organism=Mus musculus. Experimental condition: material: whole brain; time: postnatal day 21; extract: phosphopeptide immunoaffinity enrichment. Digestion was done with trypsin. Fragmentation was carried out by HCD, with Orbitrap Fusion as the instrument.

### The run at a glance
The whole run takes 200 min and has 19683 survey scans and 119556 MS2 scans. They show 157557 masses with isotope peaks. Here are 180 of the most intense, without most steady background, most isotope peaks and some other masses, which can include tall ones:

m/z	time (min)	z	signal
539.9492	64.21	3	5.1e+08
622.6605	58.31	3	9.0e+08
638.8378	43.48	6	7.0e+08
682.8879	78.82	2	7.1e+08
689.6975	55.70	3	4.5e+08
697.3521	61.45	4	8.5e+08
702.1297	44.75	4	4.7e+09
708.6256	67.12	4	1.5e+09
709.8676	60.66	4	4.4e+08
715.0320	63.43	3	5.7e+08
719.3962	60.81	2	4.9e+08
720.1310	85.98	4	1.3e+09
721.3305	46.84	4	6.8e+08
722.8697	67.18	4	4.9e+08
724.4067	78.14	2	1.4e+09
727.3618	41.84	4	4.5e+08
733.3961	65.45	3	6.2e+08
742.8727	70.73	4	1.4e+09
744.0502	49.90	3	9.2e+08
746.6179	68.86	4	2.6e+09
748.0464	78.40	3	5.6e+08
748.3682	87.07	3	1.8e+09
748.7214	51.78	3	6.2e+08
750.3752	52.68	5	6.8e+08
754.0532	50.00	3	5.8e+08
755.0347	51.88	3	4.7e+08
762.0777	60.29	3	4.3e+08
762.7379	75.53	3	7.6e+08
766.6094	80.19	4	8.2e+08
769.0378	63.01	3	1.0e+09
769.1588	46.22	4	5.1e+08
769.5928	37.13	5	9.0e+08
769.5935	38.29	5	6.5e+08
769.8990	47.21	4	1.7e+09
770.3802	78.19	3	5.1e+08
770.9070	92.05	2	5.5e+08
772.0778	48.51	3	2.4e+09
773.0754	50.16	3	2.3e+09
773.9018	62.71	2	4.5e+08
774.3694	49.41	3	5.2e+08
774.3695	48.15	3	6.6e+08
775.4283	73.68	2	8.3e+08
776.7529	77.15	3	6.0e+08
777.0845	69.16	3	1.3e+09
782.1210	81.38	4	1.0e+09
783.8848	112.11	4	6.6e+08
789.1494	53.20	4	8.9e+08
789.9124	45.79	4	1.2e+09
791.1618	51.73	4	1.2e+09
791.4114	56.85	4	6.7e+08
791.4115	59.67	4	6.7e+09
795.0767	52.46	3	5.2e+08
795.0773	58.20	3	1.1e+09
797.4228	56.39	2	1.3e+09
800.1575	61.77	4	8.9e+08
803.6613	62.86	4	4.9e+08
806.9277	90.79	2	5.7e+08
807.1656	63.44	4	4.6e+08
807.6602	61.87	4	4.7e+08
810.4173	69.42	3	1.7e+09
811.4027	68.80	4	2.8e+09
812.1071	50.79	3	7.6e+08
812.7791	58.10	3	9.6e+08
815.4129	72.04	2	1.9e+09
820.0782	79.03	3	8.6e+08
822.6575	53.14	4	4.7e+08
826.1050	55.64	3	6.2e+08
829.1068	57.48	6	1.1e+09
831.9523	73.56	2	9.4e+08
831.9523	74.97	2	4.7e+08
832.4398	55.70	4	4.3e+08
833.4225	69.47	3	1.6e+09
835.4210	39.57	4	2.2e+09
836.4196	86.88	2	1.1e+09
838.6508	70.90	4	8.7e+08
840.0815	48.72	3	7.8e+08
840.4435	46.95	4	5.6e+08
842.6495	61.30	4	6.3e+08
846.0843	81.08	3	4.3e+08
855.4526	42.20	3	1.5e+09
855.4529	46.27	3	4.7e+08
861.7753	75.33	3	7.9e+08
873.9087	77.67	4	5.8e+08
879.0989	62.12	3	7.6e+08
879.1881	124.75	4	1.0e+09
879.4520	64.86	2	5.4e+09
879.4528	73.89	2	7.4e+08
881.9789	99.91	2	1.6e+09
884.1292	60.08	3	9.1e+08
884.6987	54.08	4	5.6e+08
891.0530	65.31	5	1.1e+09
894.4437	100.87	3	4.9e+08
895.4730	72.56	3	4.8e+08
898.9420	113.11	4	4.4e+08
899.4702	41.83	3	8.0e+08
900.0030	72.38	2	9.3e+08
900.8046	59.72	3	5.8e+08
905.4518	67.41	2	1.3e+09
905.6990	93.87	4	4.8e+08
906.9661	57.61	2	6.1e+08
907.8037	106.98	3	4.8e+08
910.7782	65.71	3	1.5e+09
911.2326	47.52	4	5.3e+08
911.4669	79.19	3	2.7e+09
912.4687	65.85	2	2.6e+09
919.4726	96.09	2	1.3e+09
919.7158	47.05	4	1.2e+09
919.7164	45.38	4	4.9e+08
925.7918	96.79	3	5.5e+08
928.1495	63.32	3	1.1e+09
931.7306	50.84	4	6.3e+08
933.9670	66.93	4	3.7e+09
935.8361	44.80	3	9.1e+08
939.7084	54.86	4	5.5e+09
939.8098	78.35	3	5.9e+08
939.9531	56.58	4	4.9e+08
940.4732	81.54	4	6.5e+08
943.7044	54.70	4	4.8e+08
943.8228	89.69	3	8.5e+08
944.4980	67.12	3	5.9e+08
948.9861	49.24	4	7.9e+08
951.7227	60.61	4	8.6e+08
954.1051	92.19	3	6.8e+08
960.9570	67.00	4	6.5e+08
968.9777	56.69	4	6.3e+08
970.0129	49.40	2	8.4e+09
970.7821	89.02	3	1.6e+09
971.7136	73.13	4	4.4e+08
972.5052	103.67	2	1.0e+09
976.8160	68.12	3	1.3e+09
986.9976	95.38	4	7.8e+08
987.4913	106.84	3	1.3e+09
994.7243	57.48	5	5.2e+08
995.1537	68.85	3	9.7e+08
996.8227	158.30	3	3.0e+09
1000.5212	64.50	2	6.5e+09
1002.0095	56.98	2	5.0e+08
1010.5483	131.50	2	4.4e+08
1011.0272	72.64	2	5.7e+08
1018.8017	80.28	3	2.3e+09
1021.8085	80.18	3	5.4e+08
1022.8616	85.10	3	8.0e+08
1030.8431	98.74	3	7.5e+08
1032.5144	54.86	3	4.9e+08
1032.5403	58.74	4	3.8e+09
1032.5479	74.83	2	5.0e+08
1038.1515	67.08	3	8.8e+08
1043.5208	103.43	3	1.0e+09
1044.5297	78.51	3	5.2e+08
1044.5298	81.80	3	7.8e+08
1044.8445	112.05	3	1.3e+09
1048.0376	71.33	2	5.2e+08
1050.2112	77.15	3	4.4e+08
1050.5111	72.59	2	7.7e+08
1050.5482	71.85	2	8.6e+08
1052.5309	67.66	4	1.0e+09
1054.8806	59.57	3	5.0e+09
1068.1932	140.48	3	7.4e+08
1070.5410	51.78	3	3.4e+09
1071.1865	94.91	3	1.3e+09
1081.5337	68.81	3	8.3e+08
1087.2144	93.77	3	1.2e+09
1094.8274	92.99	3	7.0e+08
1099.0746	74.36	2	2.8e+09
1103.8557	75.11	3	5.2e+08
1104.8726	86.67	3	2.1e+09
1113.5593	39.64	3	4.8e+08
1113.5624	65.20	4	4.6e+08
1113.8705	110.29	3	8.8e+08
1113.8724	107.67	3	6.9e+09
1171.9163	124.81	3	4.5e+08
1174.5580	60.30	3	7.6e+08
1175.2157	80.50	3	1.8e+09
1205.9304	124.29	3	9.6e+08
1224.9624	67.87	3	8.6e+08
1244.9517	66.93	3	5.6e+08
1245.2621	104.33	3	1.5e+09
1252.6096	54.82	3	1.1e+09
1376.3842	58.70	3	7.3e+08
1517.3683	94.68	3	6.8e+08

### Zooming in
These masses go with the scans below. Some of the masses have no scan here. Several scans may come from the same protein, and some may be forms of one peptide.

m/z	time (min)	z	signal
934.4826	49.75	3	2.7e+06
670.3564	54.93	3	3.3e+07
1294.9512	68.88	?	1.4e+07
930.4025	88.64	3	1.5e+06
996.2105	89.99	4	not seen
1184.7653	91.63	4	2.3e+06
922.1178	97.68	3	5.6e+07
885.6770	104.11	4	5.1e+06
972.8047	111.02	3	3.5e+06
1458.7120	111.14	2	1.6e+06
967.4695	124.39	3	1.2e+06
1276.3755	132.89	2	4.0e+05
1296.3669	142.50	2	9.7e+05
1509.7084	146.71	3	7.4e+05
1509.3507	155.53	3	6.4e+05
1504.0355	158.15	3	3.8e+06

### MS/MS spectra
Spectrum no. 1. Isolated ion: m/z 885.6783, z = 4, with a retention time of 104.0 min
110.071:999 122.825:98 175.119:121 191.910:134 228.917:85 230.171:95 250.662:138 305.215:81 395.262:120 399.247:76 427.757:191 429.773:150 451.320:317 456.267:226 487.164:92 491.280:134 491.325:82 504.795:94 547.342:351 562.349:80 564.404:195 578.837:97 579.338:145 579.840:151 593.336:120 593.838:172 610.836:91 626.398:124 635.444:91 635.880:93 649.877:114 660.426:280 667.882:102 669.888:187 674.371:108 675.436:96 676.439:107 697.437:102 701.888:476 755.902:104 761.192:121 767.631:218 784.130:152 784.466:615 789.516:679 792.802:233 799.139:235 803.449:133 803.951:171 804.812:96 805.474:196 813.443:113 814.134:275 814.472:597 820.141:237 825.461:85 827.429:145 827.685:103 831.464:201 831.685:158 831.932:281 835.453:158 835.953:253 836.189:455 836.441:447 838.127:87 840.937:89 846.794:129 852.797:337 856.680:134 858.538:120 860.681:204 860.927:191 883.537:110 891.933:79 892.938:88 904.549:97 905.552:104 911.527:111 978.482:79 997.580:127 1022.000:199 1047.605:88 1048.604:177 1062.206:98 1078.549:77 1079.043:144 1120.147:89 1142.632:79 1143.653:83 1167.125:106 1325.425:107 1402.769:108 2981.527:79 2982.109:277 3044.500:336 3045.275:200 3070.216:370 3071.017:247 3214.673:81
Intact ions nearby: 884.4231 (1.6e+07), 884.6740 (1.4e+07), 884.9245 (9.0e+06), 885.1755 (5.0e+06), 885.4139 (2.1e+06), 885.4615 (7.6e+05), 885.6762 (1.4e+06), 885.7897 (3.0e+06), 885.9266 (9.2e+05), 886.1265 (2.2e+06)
Matched peaks:
175.119  y1 +R
626.398  y6
697.437  y7 +A
784.466  y8 +S
883.537  y9 +V
997.580  y10 +N
547.342  b2 +[TMTpro]-LE
660.426  b3 +I
399.247  b4(2+) +H
427.757  b5(2+) +G
911.527  b6 +G
456.267  b6(2+)
504.795  b7(2+) +P
674.371  b10(2+) +PQN
755.902  b11(2+) +Y
860.681  parent-H3PO4(4+)
110.071  imm(H)
305.215  tag ion
860.927  parent-H3PO4(4+) M+1
Call: [TMTpro]-LEIHGGPPQNYIS[Phospho]S[Phospho]HTSEENVSAGPAILR via the M+2 peak 0.20 or [TMTpro]-LEIHGGPPQNYISSHT[Phospho]S[Phospho]EENVSAGPAILR via the M+2 peak 0.20 or [TMTpro]-LEIHGGPPQNYISS[Phospho]HTS[Phospho]EENVSAGPAILR via the M+2 peak 0.15 or [TMTpro]-LEIHGGPPQNYISS[Phospho]HT[Phospho]SEENVSAGPAILR via the M+2 peak 0.15 or something unlisted 0.30
Positional isomers that this scan does not fully resolve.
Protein: DmX-like protein 1 (Dmxl1, Q6PNC0), if the peptide is right

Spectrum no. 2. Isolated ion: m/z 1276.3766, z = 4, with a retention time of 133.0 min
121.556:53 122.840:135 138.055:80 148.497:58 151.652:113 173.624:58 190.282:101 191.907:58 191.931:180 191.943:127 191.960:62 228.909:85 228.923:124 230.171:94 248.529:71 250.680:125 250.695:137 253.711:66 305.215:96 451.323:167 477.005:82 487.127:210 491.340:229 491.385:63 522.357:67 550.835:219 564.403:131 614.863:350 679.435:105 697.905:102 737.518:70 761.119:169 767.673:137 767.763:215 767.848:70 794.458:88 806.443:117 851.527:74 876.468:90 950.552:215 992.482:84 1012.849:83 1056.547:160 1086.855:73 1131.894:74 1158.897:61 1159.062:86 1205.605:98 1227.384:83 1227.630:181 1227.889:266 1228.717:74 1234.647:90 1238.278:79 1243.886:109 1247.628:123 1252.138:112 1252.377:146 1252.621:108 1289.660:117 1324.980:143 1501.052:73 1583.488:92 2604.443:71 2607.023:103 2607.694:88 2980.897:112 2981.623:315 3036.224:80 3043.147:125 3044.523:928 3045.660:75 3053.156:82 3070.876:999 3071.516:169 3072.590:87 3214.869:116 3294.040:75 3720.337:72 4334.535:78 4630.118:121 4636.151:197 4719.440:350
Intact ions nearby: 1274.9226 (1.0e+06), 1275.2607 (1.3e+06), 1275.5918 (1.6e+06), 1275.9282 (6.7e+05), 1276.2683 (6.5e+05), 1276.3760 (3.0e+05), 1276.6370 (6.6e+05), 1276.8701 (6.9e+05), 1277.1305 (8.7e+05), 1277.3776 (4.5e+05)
Matched peaks:
451.323  y1 +K[TMTpro]
564.403  y2 +L
679.435  y3 +D
794.458  y4 +D
950.552  y6 +GV
1247.628  y16(2+)
737.518  b1 +[TMTpro]-K[TMTpro]
550.835  b4(2+) +SFE
1228.717  b5 +Q
614.863  b5(2+)
1205.605  b16(2+)
697.905  b7-H3PO4(2+)
1056.547  b14-H3PO4(2+)
305.215  tag ion
Call: [TMTpro]-K[TMTpro]SFEQPS[Phospho]SEASVEDSIQADLK[TMTpro]S[Phospho]DEELDDGVDDLK[TMTpro] 0.50 or [TMTpro]-K[TMTpro]SFEQPS[Phospho]SEASVEDS[Phospho]IQADLK[TMTpro]SDEELDDGVDDLK[TMTpro] 0.15 or [TMTpro]-K[TMTpro]SFEQPSSEAS[Phospho]VEDSIQADLK[TMTpro]S[Phospho]DEELDDGVDDLK[TMTpro] 0.05 or [TMTpro]-K[TMTpro]SFEQPSS[Phospho]EASVEDSIQADLK[TMTpro]S[Phospho]DEELDDGVDDLK[TMTpro] 0.05 or something unlisted 0.25
Positional isomers that this scan does not fully resolve.
Protein: DmX-like protein 1 (Dmxl1, Q6PNC0), if the peptide is right

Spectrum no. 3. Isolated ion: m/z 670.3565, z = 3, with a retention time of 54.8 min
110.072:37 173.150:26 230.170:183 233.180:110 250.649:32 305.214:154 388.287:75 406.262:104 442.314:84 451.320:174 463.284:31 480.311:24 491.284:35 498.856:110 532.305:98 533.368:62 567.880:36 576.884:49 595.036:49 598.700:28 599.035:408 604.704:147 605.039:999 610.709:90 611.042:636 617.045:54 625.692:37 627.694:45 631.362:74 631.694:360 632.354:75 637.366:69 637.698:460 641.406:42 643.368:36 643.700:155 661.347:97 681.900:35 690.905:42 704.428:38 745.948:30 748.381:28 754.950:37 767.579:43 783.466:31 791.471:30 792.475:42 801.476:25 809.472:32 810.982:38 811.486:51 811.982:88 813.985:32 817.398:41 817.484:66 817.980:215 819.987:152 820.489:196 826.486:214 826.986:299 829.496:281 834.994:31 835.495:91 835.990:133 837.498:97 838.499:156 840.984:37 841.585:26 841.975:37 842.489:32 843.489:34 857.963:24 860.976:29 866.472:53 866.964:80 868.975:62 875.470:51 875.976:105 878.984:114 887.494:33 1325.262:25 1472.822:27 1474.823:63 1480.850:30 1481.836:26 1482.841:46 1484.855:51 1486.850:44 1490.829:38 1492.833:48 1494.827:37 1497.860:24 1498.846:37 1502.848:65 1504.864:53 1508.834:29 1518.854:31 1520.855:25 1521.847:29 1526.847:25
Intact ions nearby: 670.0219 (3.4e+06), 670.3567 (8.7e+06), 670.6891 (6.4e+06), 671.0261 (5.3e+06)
Matched peaks:
451.320  y1 +K[TMTpro]
442.314  y2(2+) +K[TMTpro]
498.856  y3(2+) +L
406.262  b1 +[TMTpro]-T
463.284  b2 +G
533.368  y4-H3PO4(2+)
576.884  y5-H3PO4(2+)
641.406  y6-H3PO4(2+)
532.305  b3-H3PO4
661.347  b4-H3PO4
748.381  b5-H3PO4
637.698  parent-H3PO4(3+)
305.214  tag ion
Call: [TMTpro]-TGS[Phospho]ESS[Phospho]LK[TMTpro]K[TMTpro] 0.90
Protein: DmX-like protein 1 (Dmxl1, Q6PNC0)

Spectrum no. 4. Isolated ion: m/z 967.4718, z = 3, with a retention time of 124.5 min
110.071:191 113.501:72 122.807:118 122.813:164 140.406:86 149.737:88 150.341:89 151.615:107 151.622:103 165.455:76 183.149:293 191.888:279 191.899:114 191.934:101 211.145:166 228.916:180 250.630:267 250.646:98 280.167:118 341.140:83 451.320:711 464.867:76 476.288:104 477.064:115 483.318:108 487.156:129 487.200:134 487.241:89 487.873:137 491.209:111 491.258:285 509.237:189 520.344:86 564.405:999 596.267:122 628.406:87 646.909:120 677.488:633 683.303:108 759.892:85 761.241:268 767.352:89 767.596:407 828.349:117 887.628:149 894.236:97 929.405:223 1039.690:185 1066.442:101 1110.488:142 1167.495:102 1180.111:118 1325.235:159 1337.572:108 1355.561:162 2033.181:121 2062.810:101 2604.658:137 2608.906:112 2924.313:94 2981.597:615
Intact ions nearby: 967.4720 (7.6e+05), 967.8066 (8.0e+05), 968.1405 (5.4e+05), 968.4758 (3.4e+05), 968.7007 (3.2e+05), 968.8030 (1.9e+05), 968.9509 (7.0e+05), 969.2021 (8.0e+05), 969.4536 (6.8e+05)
Matched peaks:
451.320  y1 +K[TMTpro]
564.405  y2 +L
677.488  y3 +I
887.628  y5 +PI
509.237  b4
596.267  b5 +S
683.303  b6 +S
828.349  b7-H2O
929.405  b8-H2O
1337.572  b12-H2O
110.071  imm(H)
Call: [Acetyl]-TDIHSSYTYTGSMTSATS[Phospho]PIILK[TMTpro] 0.60 or [Acetyl]-TDIHSSYTYTGSMTS[Phospho]ATSPIILK[TMTpro] 0.10 or [Acetyl]-TDIHSSYTYTGSMTSAT[Phospho]SPIILK[TMTpro] 0.10 or something unlisted 0.20
Positional isomers that this scan does not fully resolve.
Protein: Isoform 3 of Catenin alpha-2 (Ctnna2, Q61301-3), if the peptide is right

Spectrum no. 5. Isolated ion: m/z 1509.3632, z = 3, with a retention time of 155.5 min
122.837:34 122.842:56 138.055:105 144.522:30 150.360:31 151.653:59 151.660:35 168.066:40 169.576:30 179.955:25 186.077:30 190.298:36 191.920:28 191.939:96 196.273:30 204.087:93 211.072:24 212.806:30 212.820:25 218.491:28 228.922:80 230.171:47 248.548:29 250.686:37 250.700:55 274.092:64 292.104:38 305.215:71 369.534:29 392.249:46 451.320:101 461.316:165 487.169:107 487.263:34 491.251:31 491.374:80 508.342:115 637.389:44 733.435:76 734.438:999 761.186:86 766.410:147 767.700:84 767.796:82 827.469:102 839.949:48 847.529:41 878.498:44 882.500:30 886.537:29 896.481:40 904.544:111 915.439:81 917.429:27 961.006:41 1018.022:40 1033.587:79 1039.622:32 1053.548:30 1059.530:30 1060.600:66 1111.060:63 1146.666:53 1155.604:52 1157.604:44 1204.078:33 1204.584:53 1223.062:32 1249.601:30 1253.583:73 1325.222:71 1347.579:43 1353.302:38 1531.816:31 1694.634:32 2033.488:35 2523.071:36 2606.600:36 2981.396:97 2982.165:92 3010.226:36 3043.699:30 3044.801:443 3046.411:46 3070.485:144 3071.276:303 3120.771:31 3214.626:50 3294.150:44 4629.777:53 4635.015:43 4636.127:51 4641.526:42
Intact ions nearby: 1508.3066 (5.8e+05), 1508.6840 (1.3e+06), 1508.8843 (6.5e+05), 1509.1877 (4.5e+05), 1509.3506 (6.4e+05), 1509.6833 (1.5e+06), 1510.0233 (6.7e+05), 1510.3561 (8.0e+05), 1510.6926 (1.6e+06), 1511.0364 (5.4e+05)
Matched peaks:
451.320  y1 +K[TMTpro]
508.342  y2 +G
637.389  y3 +E
734.438  y4 +P
847.529  y5 +I
904.544  y6 +G
1033.587  y7 +E
1146.666  y8 +I
461.316  b1 +[TMTpro]-R
827.469  b5
1039.622  b7 +VL
886.537  y6-H2O
491.251  internal LETF
305.215  tag ion
Call: [TMTpro]-RPPGDVLETFNFLENADDS[Phospho]DEEENDM[Oxidation]IEGIPEGK[TMTpro] 0.85 or something unlisted 0.15
Protein: Striatin-3 (Strn3, Q9ERG2)

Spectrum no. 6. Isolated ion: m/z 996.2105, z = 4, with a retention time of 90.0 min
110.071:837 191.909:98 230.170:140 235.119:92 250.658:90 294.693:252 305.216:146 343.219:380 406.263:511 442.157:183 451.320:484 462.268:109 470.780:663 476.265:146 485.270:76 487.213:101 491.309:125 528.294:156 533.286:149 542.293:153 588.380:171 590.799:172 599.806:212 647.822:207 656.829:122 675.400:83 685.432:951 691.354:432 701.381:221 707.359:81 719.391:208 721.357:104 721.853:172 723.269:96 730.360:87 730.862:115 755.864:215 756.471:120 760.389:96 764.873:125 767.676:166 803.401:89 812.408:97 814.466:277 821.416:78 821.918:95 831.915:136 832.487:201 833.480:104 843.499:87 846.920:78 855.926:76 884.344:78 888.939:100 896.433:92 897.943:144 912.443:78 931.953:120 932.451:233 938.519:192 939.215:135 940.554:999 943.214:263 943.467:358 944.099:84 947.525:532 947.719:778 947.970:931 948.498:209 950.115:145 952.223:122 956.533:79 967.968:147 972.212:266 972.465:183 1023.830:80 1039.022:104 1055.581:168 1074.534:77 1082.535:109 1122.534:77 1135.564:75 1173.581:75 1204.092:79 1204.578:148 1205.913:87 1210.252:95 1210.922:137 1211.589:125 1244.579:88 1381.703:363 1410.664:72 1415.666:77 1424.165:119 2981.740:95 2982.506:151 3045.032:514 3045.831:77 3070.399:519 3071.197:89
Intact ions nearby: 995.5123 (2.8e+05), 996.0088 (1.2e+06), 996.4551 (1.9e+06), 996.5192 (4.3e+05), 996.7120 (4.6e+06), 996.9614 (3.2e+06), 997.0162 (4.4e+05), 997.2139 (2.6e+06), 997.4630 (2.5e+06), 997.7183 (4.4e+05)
Matched peaks:
451.320  y1 +K[TMTpro]
588.380  y2 +H
294.693  y2(2+)
685.432  y3 +P
343.219  y3(2+)
814.466  y4 +E
755.864  y10(2+)
812.408  y11(2+) +L
855.926  y12(2+) +S
491.309  b2 +[TMTpro]-VS
803.401  y11-H2O(2+)
846.920  y12-H2O(2+)
110.071  imm(H)
305.216  tag ion
Call: [TMTpro]-VSMSSLSSEGDYAIPPDAC[Carbamidomethyl]SLDSDYSEEPHK[TMTpro] 0.35 or [TMTpro]-VSMSSLSSEGDYAIPPDAC[Carbamidomethyl]SLDSDYSEPEHK[TMTpro] 0.35 or something unlisted 0.30
The order of two neighbouring residues is in doubt.

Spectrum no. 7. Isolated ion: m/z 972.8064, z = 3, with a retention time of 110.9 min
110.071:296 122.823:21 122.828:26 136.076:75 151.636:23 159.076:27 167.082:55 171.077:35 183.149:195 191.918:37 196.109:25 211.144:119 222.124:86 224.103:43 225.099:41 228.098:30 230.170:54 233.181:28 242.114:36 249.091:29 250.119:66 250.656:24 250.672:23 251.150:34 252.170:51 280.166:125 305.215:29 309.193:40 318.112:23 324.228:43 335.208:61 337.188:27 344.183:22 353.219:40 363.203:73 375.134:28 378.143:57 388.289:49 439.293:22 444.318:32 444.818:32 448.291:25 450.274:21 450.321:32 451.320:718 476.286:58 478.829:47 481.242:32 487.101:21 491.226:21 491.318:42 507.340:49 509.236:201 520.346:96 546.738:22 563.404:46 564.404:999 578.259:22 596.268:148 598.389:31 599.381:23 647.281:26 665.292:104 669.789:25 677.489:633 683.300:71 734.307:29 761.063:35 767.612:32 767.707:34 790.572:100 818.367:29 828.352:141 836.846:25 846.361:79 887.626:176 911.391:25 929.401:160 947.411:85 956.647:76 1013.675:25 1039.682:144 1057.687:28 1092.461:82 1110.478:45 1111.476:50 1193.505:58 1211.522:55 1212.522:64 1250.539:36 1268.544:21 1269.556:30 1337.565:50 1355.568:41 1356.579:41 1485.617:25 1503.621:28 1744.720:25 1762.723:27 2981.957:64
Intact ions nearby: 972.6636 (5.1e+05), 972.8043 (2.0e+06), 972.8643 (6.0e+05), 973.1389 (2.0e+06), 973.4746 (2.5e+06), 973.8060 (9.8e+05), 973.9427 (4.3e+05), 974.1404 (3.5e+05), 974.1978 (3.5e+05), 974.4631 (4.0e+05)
Matched peaks:
451.320  y1 +K[TMTpro]
564.404  y2 +L
677.489  y3 +I
790.572  y4 +I
887.626  y5 +P
444.318  y5(2+)
509.236  b4
596.268  b5 +S
683.300  b6 +S
846.361  b7 +Y
947.411  b8 +T
1110.478  b9 +Y
1211.522  b10 +T
1268.544  b11 +G
1355.568  b12 +S
956.647  y6-H3PO4
478.829  y6-H3PO4(2+)
1057.687  y7-H3PO4
491.226  b4-H2O
578.259  b5-H2O
665.292  b6-H2O
828.352  b7-H2O
929.401  b8-H2O
1092.461  b9-H2O
546.738  b9-H2O(2+)
1193.505  b10-H2O
1250.539  b11-H2O
1337.565  b12-H2O
836.846  b15-H2O(2+)
344.183  a3
481.242  a4
818.367  a7
159.076  internal TG
183.149  internal PI-CO
211.144  internal PI
225.099  internal HS
249.091  internal M[Oxidation]T
251.150  internal IH
324.228  internal PII
378.143  internal S[Phospho]PI
110.071  imm(H)
136.076  imm(Y)
305.215  tag ion
444.818  y5(2+) M+1
1111.476  b9 M+1
1212.522  b10 M+1
1269.556  b11 M+1
1356.579  b12 M+1
Call: [Acetyl]-TDIHSSYTYTGSM[Oxidation]TSATS[Phospho]PIILK[TMTpro] 0.98
Protein: Isoform 3 of Catenin alpha-2 (Ctnna2, Q61301-3)

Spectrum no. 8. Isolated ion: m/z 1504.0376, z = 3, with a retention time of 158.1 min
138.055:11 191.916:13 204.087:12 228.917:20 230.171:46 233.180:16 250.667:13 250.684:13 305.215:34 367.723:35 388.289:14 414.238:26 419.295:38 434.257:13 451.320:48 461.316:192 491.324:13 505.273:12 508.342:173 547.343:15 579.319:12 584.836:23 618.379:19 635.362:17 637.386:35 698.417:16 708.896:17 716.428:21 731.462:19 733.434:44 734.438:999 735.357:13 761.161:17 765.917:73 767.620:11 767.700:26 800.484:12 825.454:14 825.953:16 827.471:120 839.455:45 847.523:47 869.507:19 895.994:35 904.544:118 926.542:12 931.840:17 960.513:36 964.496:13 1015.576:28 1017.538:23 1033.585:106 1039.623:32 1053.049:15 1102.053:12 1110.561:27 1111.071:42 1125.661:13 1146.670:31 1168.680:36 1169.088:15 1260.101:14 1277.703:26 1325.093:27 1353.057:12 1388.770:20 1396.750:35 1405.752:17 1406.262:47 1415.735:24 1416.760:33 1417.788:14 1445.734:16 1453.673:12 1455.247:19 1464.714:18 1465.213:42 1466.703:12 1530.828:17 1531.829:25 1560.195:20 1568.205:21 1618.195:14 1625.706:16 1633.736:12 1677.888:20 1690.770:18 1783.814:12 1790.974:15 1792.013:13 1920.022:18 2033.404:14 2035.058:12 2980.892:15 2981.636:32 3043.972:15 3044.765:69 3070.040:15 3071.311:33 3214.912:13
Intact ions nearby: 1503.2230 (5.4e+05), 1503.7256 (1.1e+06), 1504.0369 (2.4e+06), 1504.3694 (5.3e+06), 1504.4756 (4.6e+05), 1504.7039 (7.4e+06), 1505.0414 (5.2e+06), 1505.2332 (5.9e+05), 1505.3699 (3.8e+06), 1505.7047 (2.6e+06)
Relative to scan 5, the neutral mass is about 15.98 Da lighter. The peaks in common include that scan's y1, y2, y3, y4, y5, y6, y7 and y8.
Matched peaks:
451.320  y1 +K[TMTpro]
508.342  y2 +G
637.386  y3 +E
734.438  y4 +P
367.723  y4(2+)
847.523  y5 +I
904.544  y6 +G
1033.585  y7 +E
1146.670  y8 +I
1277.703  y9 +M
461.316  b1 +[TMTpro]-R
827.471  b5
414.238  b5(2+)
926.542  b6 +V
1039.623  b7 +L
584.836  b8(2+) +E
635.362  b9(2+) +T
708.896  b10(2+) +F
1530.828  b11 +N
765.917  b11(2+)
1677.888  b12 +F
839.455  b12(2+)
1790.974  b13 +L
895.994  b13(2+)
1920.022  b14 +E
960.513  b14(2+)
1017.538  b15(2+) +N
1053.049  b16(2+) +A
1110.561  b17(2+) +D
716.428  y4-H2O
1015.576  y7-H2O
1102.053  b17-NH3(2+)
1260.101  b20-H3PO4(2+)
1453.673  b23-H3PO4(2+)
1568.205  b25-H3PO4(2+)
1633.736  b26-H3PO4(2+)
579.319  internal PPGDVL
305.215  tag ion
1111.071  b17(2+) M+1
1531.829  b11 M+1
Call: [TMTpro]-RPPGDVLETFNFLENADDS[Phospho]DEEENDMIEGIPEGK[TMTpro] 0.99
Protein: Striatin-3 (Strn3, Q9ERG2)

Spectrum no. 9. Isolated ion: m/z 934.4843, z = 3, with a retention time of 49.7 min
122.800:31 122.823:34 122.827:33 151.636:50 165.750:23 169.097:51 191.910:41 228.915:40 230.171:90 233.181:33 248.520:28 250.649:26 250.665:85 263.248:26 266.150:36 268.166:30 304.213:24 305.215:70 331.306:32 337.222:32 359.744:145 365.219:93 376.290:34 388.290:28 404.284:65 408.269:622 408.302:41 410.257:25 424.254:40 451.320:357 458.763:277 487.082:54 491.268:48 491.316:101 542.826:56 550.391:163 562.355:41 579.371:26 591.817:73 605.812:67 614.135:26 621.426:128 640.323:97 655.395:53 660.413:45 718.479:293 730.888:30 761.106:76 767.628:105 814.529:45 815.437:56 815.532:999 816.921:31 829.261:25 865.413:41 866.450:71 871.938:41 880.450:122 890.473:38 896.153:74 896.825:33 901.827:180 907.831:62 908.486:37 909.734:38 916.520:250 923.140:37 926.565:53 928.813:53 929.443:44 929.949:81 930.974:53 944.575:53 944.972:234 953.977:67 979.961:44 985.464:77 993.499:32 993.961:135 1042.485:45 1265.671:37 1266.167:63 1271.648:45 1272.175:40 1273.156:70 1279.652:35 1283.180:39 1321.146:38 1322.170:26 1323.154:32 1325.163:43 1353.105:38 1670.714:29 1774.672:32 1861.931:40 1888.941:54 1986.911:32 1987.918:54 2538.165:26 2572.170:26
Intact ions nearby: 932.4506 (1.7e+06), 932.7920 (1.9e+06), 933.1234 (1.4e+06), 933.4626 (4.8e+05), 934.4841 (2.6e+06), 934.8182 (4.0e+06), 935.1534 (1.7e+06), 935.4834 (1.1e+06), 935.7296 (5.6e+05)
Matched peaks:
451.320  y1 +K[TMTpro]
550.391  y2 +V
621.426  y3 +A
718.479  y4 +P
359.744  y4(2+)
815.532  y5 +P
408.269  y5(2+)
944.575  y6 +E
404.284  b1 +[TMTpro]-V
491.316  b2 +S
562.355  b3 +A
424.254  b5(2+) +RE
605.812  b8(2+) +S[Phospho]PV
865.413  b14(2+)
929.443  b15(2+) +Q
1986.911  b16 +E
993.961  b16(2+)
1042.485  b17(2+) +P
926.565  y6-H2O
916.520  b6-H3PO4
458.763  b6-H3PO4(2+)
1279.652  b9-H2O
640.323  b9-H2O(2+)
730.888  b12-H3PO4(2+)
880.450  b15-H3PO4(2+)
1888.941  b16-H3PO4
944.972  b16-H3PO4(2+)
993.499  b17-H3PO4(2+)
376.290  a1
901.827  parent-H3PO4(3+)
928.813  parent-NH3(3+)
169.097  internal PA
266.150  internal PPA
268.166  internal PAV
365.219  internal PPAV
305.215  tag ion
929.949  b15(2+) M+1
1987.918  b16 M+1
Call: [TMTpro]-VSARES[Phospho]PVSSSSGNQEPPAVK[TMTpro] 0.98
Protein: DmX-like protein 1 (Dmxl1, Q6PNC0)

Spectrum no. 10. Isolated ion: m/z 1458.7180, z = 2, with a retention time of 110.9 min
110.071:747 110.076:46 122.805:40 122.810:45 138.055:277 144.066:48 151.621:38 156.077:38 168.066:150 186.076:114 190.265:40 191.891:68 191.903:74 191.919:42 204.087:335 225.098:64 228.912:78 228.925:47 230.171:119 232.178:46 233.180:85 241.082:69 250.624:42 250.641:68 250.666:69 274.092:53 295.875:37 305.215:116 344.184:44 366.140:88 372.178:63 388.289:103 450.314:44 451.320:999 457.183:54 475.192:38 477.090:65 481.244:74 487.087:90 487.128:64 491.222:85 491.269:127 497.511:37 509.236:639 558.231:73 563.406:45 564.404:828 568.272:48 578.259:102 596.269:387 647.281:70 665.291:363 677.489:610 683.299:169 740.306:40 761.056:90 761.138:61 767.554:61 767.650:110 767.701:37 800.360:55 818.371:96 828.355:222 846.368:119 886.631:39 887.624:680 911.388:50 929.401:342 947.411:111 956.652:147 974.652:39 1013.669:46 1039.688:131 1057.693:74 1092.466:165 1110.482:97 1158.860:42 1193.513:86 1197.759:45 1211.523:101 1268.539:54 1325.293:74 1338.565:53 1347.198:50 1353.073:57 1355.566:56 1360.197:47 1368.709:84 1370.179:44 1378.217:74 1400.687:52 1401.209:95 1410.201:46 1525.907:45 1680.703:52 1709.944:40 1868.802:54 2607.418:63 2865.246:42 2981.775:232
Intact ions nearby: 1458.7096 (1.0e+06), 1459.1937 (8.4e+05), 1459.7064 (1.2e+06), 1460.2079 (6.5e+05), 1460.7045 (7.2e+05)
The same neutral mass as scan 7, at another charge and at about the same time. The peaks in common include scan 7's b9, b10, b11, b12, y1, y2, y3 and y5.
Matched peaks:
451.320  y1 +K[TMTpro]
564.404  y2 +L
677.489  y3 +I
887.624  y5 +PI
144.066  b1 +[Acetyl]-T
372.178  b3 +DI
509.236  b4 +H
596.269  b5 +S
683.299  b6 +S
846.368  b7 +Y
947.411  b8 +T
1110.482  b9 +Y
1211.523  b10 +T
1268.539  b11 +G
1355.566  b12 +S
956.652  y6-H3PO4
1057.693  y7-H3PO4
241.082  b2-H2O
491.222  b4-H2O
578.259  b5-H2O
665.291  b6-H2O
828.355  b7-H2O
929.401  b8-H2O
1092.466  b9-H2O
1193.513  b10-H2O
344.184  a3
481.244  a4
568.272  a5
818.371  a7
225.098  internal HS
475.192  internal HSSY
110.071  imm(H)
305.215  tag ion
Call: [Acetyl]-TDIHSSYTYTGSM[Oxidation]TSATS[Phospho]PIILK[TMTpro] 0.80 or [Acetyl]-TDIHSSYTYTGSM[Oxidation]TSAT[Phospho]SPIILK[TMTpro] 0.05 or something unlisted 0.15
Positional isomers that this scan does not fully resolve.
Protein: Isoform 3 of Catenin alpha-2 (Ctnna2, Q61301-3)

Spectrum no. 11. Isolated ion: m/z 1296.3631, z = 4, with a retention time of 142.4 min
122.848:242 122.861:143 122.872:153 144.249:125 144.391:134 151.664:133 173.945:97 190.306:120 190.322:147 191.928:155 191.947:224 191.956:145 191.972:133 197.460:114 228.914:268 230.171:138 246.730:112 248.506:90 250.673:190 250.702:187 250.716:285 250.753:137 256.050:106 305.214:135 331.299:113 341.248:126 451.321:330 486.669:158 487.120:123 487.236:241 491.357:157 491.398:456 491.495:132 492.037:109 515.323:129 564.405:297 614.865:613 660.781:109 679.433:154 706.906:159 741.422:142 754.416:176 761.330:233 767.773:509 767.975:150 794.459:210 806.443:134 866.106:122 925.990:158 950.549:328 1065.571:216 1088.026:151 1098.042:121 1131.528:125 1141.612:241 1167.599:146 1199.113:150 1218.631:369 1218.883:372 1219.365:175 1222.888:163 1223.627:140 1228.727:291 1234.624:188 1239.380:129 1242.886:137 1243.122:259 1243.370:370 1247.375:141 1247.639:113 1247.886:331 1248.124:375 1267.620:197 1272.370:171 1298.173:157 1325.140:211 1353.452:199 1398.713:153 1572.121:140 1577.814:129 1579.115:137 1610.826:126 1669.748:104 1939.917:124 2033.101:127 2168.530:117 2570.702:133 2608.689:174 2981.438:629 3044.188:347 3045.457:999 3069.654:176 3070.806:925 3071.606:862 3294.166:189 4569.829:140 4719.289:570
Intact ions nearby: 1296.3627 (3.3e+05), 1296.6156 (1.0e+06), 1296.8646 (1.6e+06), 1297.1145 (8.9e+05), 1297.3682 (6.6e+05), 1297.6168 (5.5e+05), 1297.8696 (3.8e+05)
Matched peaks:
451.321  y1 +K[TMTpro]
564.405  y2 +L
679.433  y3 +D
794.459  y4 +D
950.549  y6 +GV
1065.571  y7 +D
1228.727  b5
614.865  b5(2+)
706.906  b7(2+) +PS
1298.173  y18-H3PO4(2+)
741.422  b8-H3PO4(2+)
305.214  tag ion
Call: [TMTpro]-K[TMTpro]SFEQPSS[Phospho]EAS[Phospho]VEDSIQADLK[TMTpro]S[Phospho]DEELDDGVDDLK[TMTpro] 0.35 or [TMTpro]-K[TMTpro]SFEQPSS[Phospho]EASVEDS[Phospho]IQADLK[TMTpro]S[Phospho]DEELDDGVDDLK[TMTpro] 0.20 or [TMTpro]-K[TMTpro]SFEQPSS[Phospho]EAS[Phospho]VEDS[Phospho]IQADLK[TMTpro]SDEELDDGVDDLK[TMTpro] 0.15 or [TMTpro]-K[TMTpro]SFEQPSSEAS[Phospho]VEDS[Phospho]IQADLK[TMTpro]S[Phospho]DEELDDGVDDLK[TMTpro] 0.05 or something unlisted 0.25
Positional isomers that this scan does not fully resolve.
Protein: DmX-like protein 1 (Dmxl1, Q6PNC0), if the peptide is right

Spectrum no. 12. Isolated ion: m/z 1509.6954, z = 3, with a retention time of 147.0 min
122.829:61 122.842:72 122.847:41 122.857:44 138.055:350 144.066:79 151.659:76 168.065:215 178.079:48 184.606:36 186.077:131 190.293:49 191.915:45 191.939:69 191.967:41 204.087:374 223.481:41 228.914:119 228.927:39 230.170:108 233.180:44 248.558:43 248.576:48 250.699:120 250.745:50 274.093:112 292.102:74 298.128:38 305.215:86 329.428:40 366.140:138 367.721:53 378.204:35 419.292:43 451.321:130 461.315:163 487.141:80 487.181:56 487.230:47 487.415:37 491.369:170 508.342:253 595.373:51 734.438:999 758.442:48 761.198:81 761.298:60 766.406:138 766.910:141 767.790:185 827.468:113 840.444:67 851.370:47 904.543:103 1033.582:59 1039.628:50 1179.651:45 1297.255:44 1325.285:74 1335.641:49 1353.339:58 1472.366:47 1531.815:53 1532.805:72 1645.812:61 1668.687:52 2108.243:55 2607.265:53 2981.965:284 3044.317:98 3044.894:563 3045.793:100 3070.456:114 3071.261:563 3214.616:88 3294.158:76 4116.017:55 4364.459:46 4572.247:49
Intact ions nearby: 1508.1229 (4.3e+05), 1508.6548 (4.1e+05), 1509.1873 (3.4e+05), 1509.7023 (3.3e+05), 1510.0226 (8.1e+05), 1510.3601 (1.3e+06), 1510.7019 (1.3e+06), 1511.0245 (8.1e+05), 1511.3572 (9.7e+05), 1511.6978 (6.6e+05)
Matched peaks:
451.321  y1 +K[TMTpro]
508.342  y2 +G
734.438  y4 +PE
367.721  y4(2+)
904.543  y6 +GI
1033.582  y7 +E
461.315  b1 +[TMTpro]-R
827.468  b5
1039.628  b7 +VL
305.215  tag ion
Call: [TMTpro]-RPPGDVLETFNFLENADDS[Phospho]DEEENDM[Oxidation]IEGIPEGK[TMTpro] via the M+1 peak 0.50 or [TMTpro]-RPPGDVLET[Phospho]FNFLENADDSDEEENDM[Oxidation]IEGIPEGK[TMTpro] via the M+1 peak 0.05 or something unlisted 0.45
Positional isomers that this scan does not fully resolve.
Protein: Striatin-3 (Strn3, Q9ERG2), if the peptide is right

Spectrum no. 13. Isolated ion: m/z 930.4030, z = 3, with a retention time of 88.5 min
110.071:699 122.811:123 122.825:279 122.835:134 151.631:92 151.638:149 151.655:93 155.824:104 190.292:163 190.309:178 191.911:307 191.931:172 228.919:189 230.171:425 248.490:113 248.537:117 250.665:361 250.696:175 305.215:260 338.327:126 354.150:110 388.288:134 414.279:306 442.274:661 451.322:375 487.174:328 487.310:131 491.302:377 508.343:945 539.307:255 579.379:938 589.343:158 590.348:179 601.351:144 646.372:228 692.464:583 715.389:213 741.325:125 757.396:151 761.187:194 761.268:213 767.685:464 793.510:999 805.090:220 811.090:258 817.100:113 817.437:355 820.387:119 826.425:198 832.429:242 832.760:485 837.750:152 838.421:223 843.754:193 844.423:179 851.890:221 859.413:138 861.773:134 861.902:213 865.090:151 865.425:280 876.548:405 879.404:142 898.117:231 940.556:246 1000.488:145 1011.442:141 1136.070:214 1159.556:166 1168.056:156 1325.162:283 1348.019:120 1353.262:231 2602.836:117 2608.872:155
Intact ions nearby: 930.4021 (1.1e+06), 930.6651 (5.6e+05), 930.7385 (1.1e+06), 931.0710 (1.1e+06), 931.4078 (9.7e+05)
Matched peaks:
451.322  y1 +K[TMTpro]
508.343  y2 +G
579.379  y3 +A
692.464  y4 +L
793.510  y5 +T
940.556  y6 +M[Oxidation]
539.307  y7(2+) +H
442.274  b1 +[TMTpro]-H
589.343  b2 +F
876.548  y6-CH4SO
715.389  b4-H3PO4
414.279  a1
110.071  imm(H)
305.215  tag ion
Call: [TMTpro]-HFGS[Phospho]S[Phospho]S[Phospho]ETFSTHM[Oxidation]TLAGK[TMTpro] 0.15 or [TMTpro]-HFGS[Phospho]SS[Phospho]ETFS[Phospho]THM[Oxidation]TLAGK[TMTpro] 0.10 or [TMTpro]-HFGSS[Phospho]S[Phospho]ETFS[Phospho]THM[Oxidation]TLAGK[TMTpro] 0.10 or [TMTpro]-HFGS[Phospho]S[Phospho]SETFS[Phospho]THM[Oxidation]TLAGK[TMTpro] 0.10 or something unlisted 0.55
Positional isomers that this scan does not fully resolve.
Protein: DmX-like protein 1 (Dmxl1, Q6PNC0), if the peptide is right

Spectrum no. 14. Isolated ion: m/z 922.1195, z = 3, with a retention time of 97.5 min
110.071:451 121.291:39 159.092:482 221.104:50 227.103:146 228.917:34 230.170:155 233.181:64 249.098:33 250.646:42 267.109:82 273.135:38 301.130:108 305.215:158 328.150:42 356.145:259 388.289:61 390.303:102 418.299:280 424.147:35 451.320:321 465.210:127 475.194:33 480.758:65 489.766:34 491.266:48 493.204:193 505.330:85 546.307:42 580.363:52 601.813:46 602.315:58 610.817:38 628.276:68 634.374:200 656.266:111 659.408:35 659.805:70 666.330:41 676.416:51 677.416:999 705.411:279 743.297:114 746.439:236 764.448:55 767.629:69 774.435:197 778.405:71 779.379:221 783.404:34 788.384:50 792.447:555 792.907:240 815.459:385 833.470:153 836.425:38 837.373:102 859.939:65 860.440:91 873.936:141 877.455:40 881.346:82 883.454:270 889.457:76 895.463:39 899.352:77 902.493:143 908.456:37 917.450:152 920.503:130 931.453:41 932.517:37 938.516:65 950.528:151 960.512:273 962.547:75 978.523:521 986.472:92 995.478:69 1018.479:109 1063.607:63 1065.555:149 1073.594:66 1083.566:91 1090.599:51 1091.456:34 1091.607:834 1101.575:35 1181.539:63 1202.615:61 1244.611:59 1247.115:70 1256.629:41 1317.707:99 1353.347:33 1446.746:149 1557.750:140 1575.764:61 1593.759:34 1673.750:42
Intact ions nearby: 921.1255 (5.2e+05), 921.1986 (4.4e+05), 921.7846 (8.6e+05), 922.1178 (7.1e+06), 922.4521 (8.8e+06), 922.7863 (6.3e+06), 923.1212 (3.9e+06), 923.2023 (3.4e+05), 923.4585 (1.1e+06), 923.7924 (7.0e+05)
Matched peaks:
451.320  y1 +K[TMTpro]
580.363  y2 +E
677.416  y3 +P
931.453  y5 +SS[Phospho]
1018.479  y6 +S
1181.539  y7 +Y
659.805  y8(2+) +H
1673.750  y11 +PEE
837.373  y11(2+)
418.299  b1 +[TMTpro]-I
505.330  b2 +S
634.374  b3 +E
705.411  b4 +A
792.447  b5 +S
978.523  b6 +W
1091.607  b7 +L
1317.707  b9 +PE
1446.746  b10 +E
873.936  b12(2+) +HY
917.450  b13(2+) +S
659.408  y3-H2O
746.439  y4-H3PO4
833.470  y5-H3PO4
920.503  y6-H3PO4
1083.566  y7-H3PO4
610.817  y8-H3PO4(2+)
1575.764  y11-H3PO4
788.384  y11-H3PO4(2+)
774.435  b5-H2O
960.512  b6-H2O
1073.594  b7-H2O
783.404  b11-H2O(2+)
908.456  b13-H2O(2+)
995.478  b15-H3PO4(2+)
390.303  a1
764.448  a5
950.528  a6
1063.607  a7
889.457  parent-H3PO4(3+)
227.103  internal PE
249.098  internal EH-H2O
267.109  internal EH
273.135  internal HY-CO
301.130  internal HY
356.145  internal PEE
475.194  internal HYSS
493.204  internal PEEH
656.266  internal PEEHY
743.297  internal PEEHYS
110.071  imm(H)
159.092  imm(W)
305.215  tag ion
Call: [TMTpro]-ISEASWLPEEHYSSS[Phospho]PEK[TMTpro] 0.55 or [TMTpro]-ISEASWLPEEHYSS[Phospho]SPEK[TMTpro] 0.40
Positional isomers that this scan does not fully resolve.
Protein: DmX-like protein 1 (Dmxl1, Q6PNC0)

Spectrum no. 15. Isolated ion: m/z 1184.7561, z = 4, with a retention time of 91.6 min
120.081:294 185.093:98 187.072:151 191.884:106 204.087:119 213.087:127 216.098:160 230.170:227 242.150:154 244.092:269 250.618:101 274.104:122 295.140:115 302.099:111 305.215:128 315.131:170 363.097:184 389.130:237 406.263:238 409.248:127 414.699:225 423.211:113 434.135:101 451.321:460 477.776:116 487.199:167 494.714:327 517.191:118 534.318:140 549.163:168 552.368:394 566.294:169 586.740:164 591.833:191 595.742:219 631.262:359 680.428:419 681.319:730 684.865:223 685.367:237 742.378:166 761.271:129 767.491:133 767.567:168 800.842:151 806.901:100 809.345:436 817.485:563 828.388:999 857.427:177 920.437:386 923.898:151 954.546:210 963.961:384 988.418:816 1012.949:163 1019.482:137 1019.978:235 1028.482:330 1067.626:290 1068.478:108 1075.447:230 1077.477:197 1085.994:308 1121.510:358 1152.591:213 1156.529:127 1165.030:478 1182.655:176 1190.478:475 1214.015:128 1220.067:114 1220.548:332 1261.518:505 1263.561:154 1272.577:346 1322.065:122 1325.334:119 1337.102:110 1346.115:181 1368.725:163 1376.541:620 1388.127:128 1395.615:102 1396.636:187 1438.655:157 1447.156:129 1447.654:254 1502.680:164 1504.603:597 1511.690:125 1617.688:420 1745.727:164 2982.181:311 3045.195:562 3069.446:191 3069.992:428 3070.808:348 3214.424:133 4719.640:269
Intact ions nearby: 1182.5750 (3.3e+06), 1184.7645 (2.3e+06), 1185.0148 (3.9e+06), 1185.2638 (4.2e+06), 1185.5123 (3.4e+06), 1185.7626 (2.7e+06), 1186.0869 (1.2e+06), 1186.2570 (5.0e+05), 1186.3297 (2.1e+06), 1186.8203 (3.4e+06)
Matched peaks:
451.321  y1 +K[TMTpro]
552.368  y2 +T
680.428  y3 +Q
817.485  y4 +H
409.248  y4(2+)
954.546  y5 +H
477.776  y5(2+)
1067.626  y6 +L
534.318  y6(2+)
1182.655  y7 +D
591.833  y7(2+)
1368.725  y9 +AD
684.865  y9(2+)
742.378  y10(2+) +D
806.901  y11(2+) +E
857.427  y12(2+) +T
1012.949  y15(2+) +SGS[Phospho]
1077.477  y16(2+) +E
1214.015  y19(2+) +SAD
406.263  b1 +[TMTpro]-T
566.294  b2 +C[Carbamidomethyl]
681.319  b3 +D
828.388  b4 +F
988.418  b5 +C[Carbamidomethyl]
1075.447  b6 +S
1190.478  b7 +D
1261.518  b8 +A
1376.541  b9 +D
1504.603  b10 +Q
1617.688  b11 +L
920.437  y14-H3PO4(2+)
963.961  y15-H3PO4(2+)
1028.482  y16-H3PO4(2+)
1085.994  y17-H3PO4(2+)
1121.510  y18-H3PO4(2+)
1165.030  y19-H3PO4(2+)
1272.577  y21-H3PO4(2+)
1346.115  y22-H3PO4(2+)
1396.636  y23-H3PO4(2+)
1447.156  y24-H3PO4(2+)
3214.424  y26-H2O
187.072  internal DA
216.098  internal SQ
242.150  internal QL
244.092  internal DQ
274.104  internal SDA
302.099  internal DAD
315.131  internal ADQ
363.097  internal C[Carbamidomethyl]SD
389.130  internal SDAD
434.135  internal C[Carbamidomethyl]SDA
120.081  imm(F)
305.215  tag ion
685.367  y9(2+) M+1
1447.654  y24-H3PO4(2+) M+1
Call: [TMTpro]-TC[Carbamidomethyl]DFC[Carbamidomethyl]SDADQLQTTFSQSADESGS[Phospho]TEDADDLHHQTK[TMTpro] 0.85 or [TMTpro]-TC[Carbamidomethyl]DFC[Carbamidomethyl]SDADQLQTTFSQSADES[Phospho]GSTEDADDLHHQTK[TMTpro] 0.10
Positional isomers that this scan does not fully resolve.
Protein: DmX-like protein 1 (Dmxl1, Q6PNC0)

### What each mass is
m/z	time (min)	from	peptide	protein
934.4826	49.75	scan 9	[TMTpro]-VSARES[Phospho]PVSSSSGNQEPPAVK[TMTpro]	Dmxl1
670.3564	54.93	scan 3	[TMTpro]-TGS[Phospho]ESS[Phospho]LK[TMTpro]K[TMTpro]	Dmxl1
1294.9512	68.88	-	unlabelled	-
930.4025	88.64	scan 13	[TMTpro]-HFGS[Phospho]S[Phospho]S[Phospho]ETFSTHM[Oxidation]TLAGK[TMTpro] (only a guess)	Dmxl1, if the peptide is right
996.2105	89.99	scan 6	[TMTpro]-VSMSSLSSEGDYAIPPDAC[Carbamidomethyl]SLDSDYSEEPHK[TMTpro] (only a guess)	-
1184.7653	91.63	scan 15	[TMTpro]-TC[Carbamidomethyl]DFC[Carbamidomethyl]SDADQLQTTFSQSADESGS[Phospho]TEDADDLHHQTK[TMTpro] (site uncertain)	Dmxl1
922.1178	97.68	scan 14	[TMTpro]-ISEASWLPEEHYSSS[Phospho]PEK[TMTpro] (site uncertain)	Dmxl1
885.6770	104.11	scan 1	[TMTpro]-LEIHGGPPQNYIS[Phospho]S[Phospho]HTSEENVSAGPAILR via the M+2 peak (only a guess)	Dmxl1, if the peptide is right
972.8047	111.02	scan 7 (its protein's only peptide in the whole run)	[Acetyl]-TDIHSSYTYTGSM[Oxidation]TSATS[Phospho]PIILK[TMTpro]	Ctnna2 (rests on one peptide)
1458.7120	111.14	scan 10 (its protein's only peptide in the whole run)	[Acetyl]-TDIHSSYTYTGSM[Oxidation]TSATS[Phospho]PIILK[TMTpro] (site uncertain)	Ctnna2 (rests on one peptide)
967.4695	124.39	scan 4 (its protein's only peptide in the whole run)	[Acetyl]-TDIHSSYTYTGSMTSATS[Phospho]PIILK[TMTpro] (uncertain)	Ctnna2, if the peptide is right (rests on one peptide)
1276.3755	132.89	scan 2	[TMTpro]-K[TMTpro]SFEQPS[Phospho]SEASVEDSIQADLK[TMTpro]S[Phospho]DEELDDGVDDLK[TMTpro] (only a guess)	Dmxl1, if the peptide is right
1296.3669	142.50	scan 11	[TMTpro]-K[TMTpro]SFEQPSS[Phospho]EAS[Phospho]VEDSIQADLK[TMTpro]S[Phospho]DEELDDGVDDLK[TMTpro] (only a guess)	Dmxl1, if the peptide is right
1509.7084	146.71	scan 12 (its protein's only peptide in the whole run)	[TMTpro]-RPPGDVLETFNFLENADDS[Phospho]DEEENDM[Oxidation]IEGIPEGK[TMTpro] via the M+1 peak (uncertain)	Strn3, if the peptide is right (rests on one peptide)
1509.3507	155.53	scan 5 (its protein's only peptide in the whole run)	[TMTpro]-RPPGDVLETFNFLENADDS[Phospho]DEEENDM[Oxidation]IEGIPEGK[TMTpro]	Strn3 (rests on one peptide)
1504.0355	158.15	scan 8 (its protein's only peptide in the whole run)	[TMTpro]-RPPGDVLETFNFLENADDS[Phospho]DEEENDMIEGIPEGK[TMTpro]	Strn3 (rests on one peptide)

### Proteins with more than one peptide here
- Scans 3, 9, 14 and 15: 4 peptides of DmX-like protein 1 (Dmxl1, Q6PNC0). These scans cover residues 902-919, 1424-1432, 2067-2102 and 2387-2407 of its 3013 residues. Scans 1, 2, 11 and 13 may belong here too.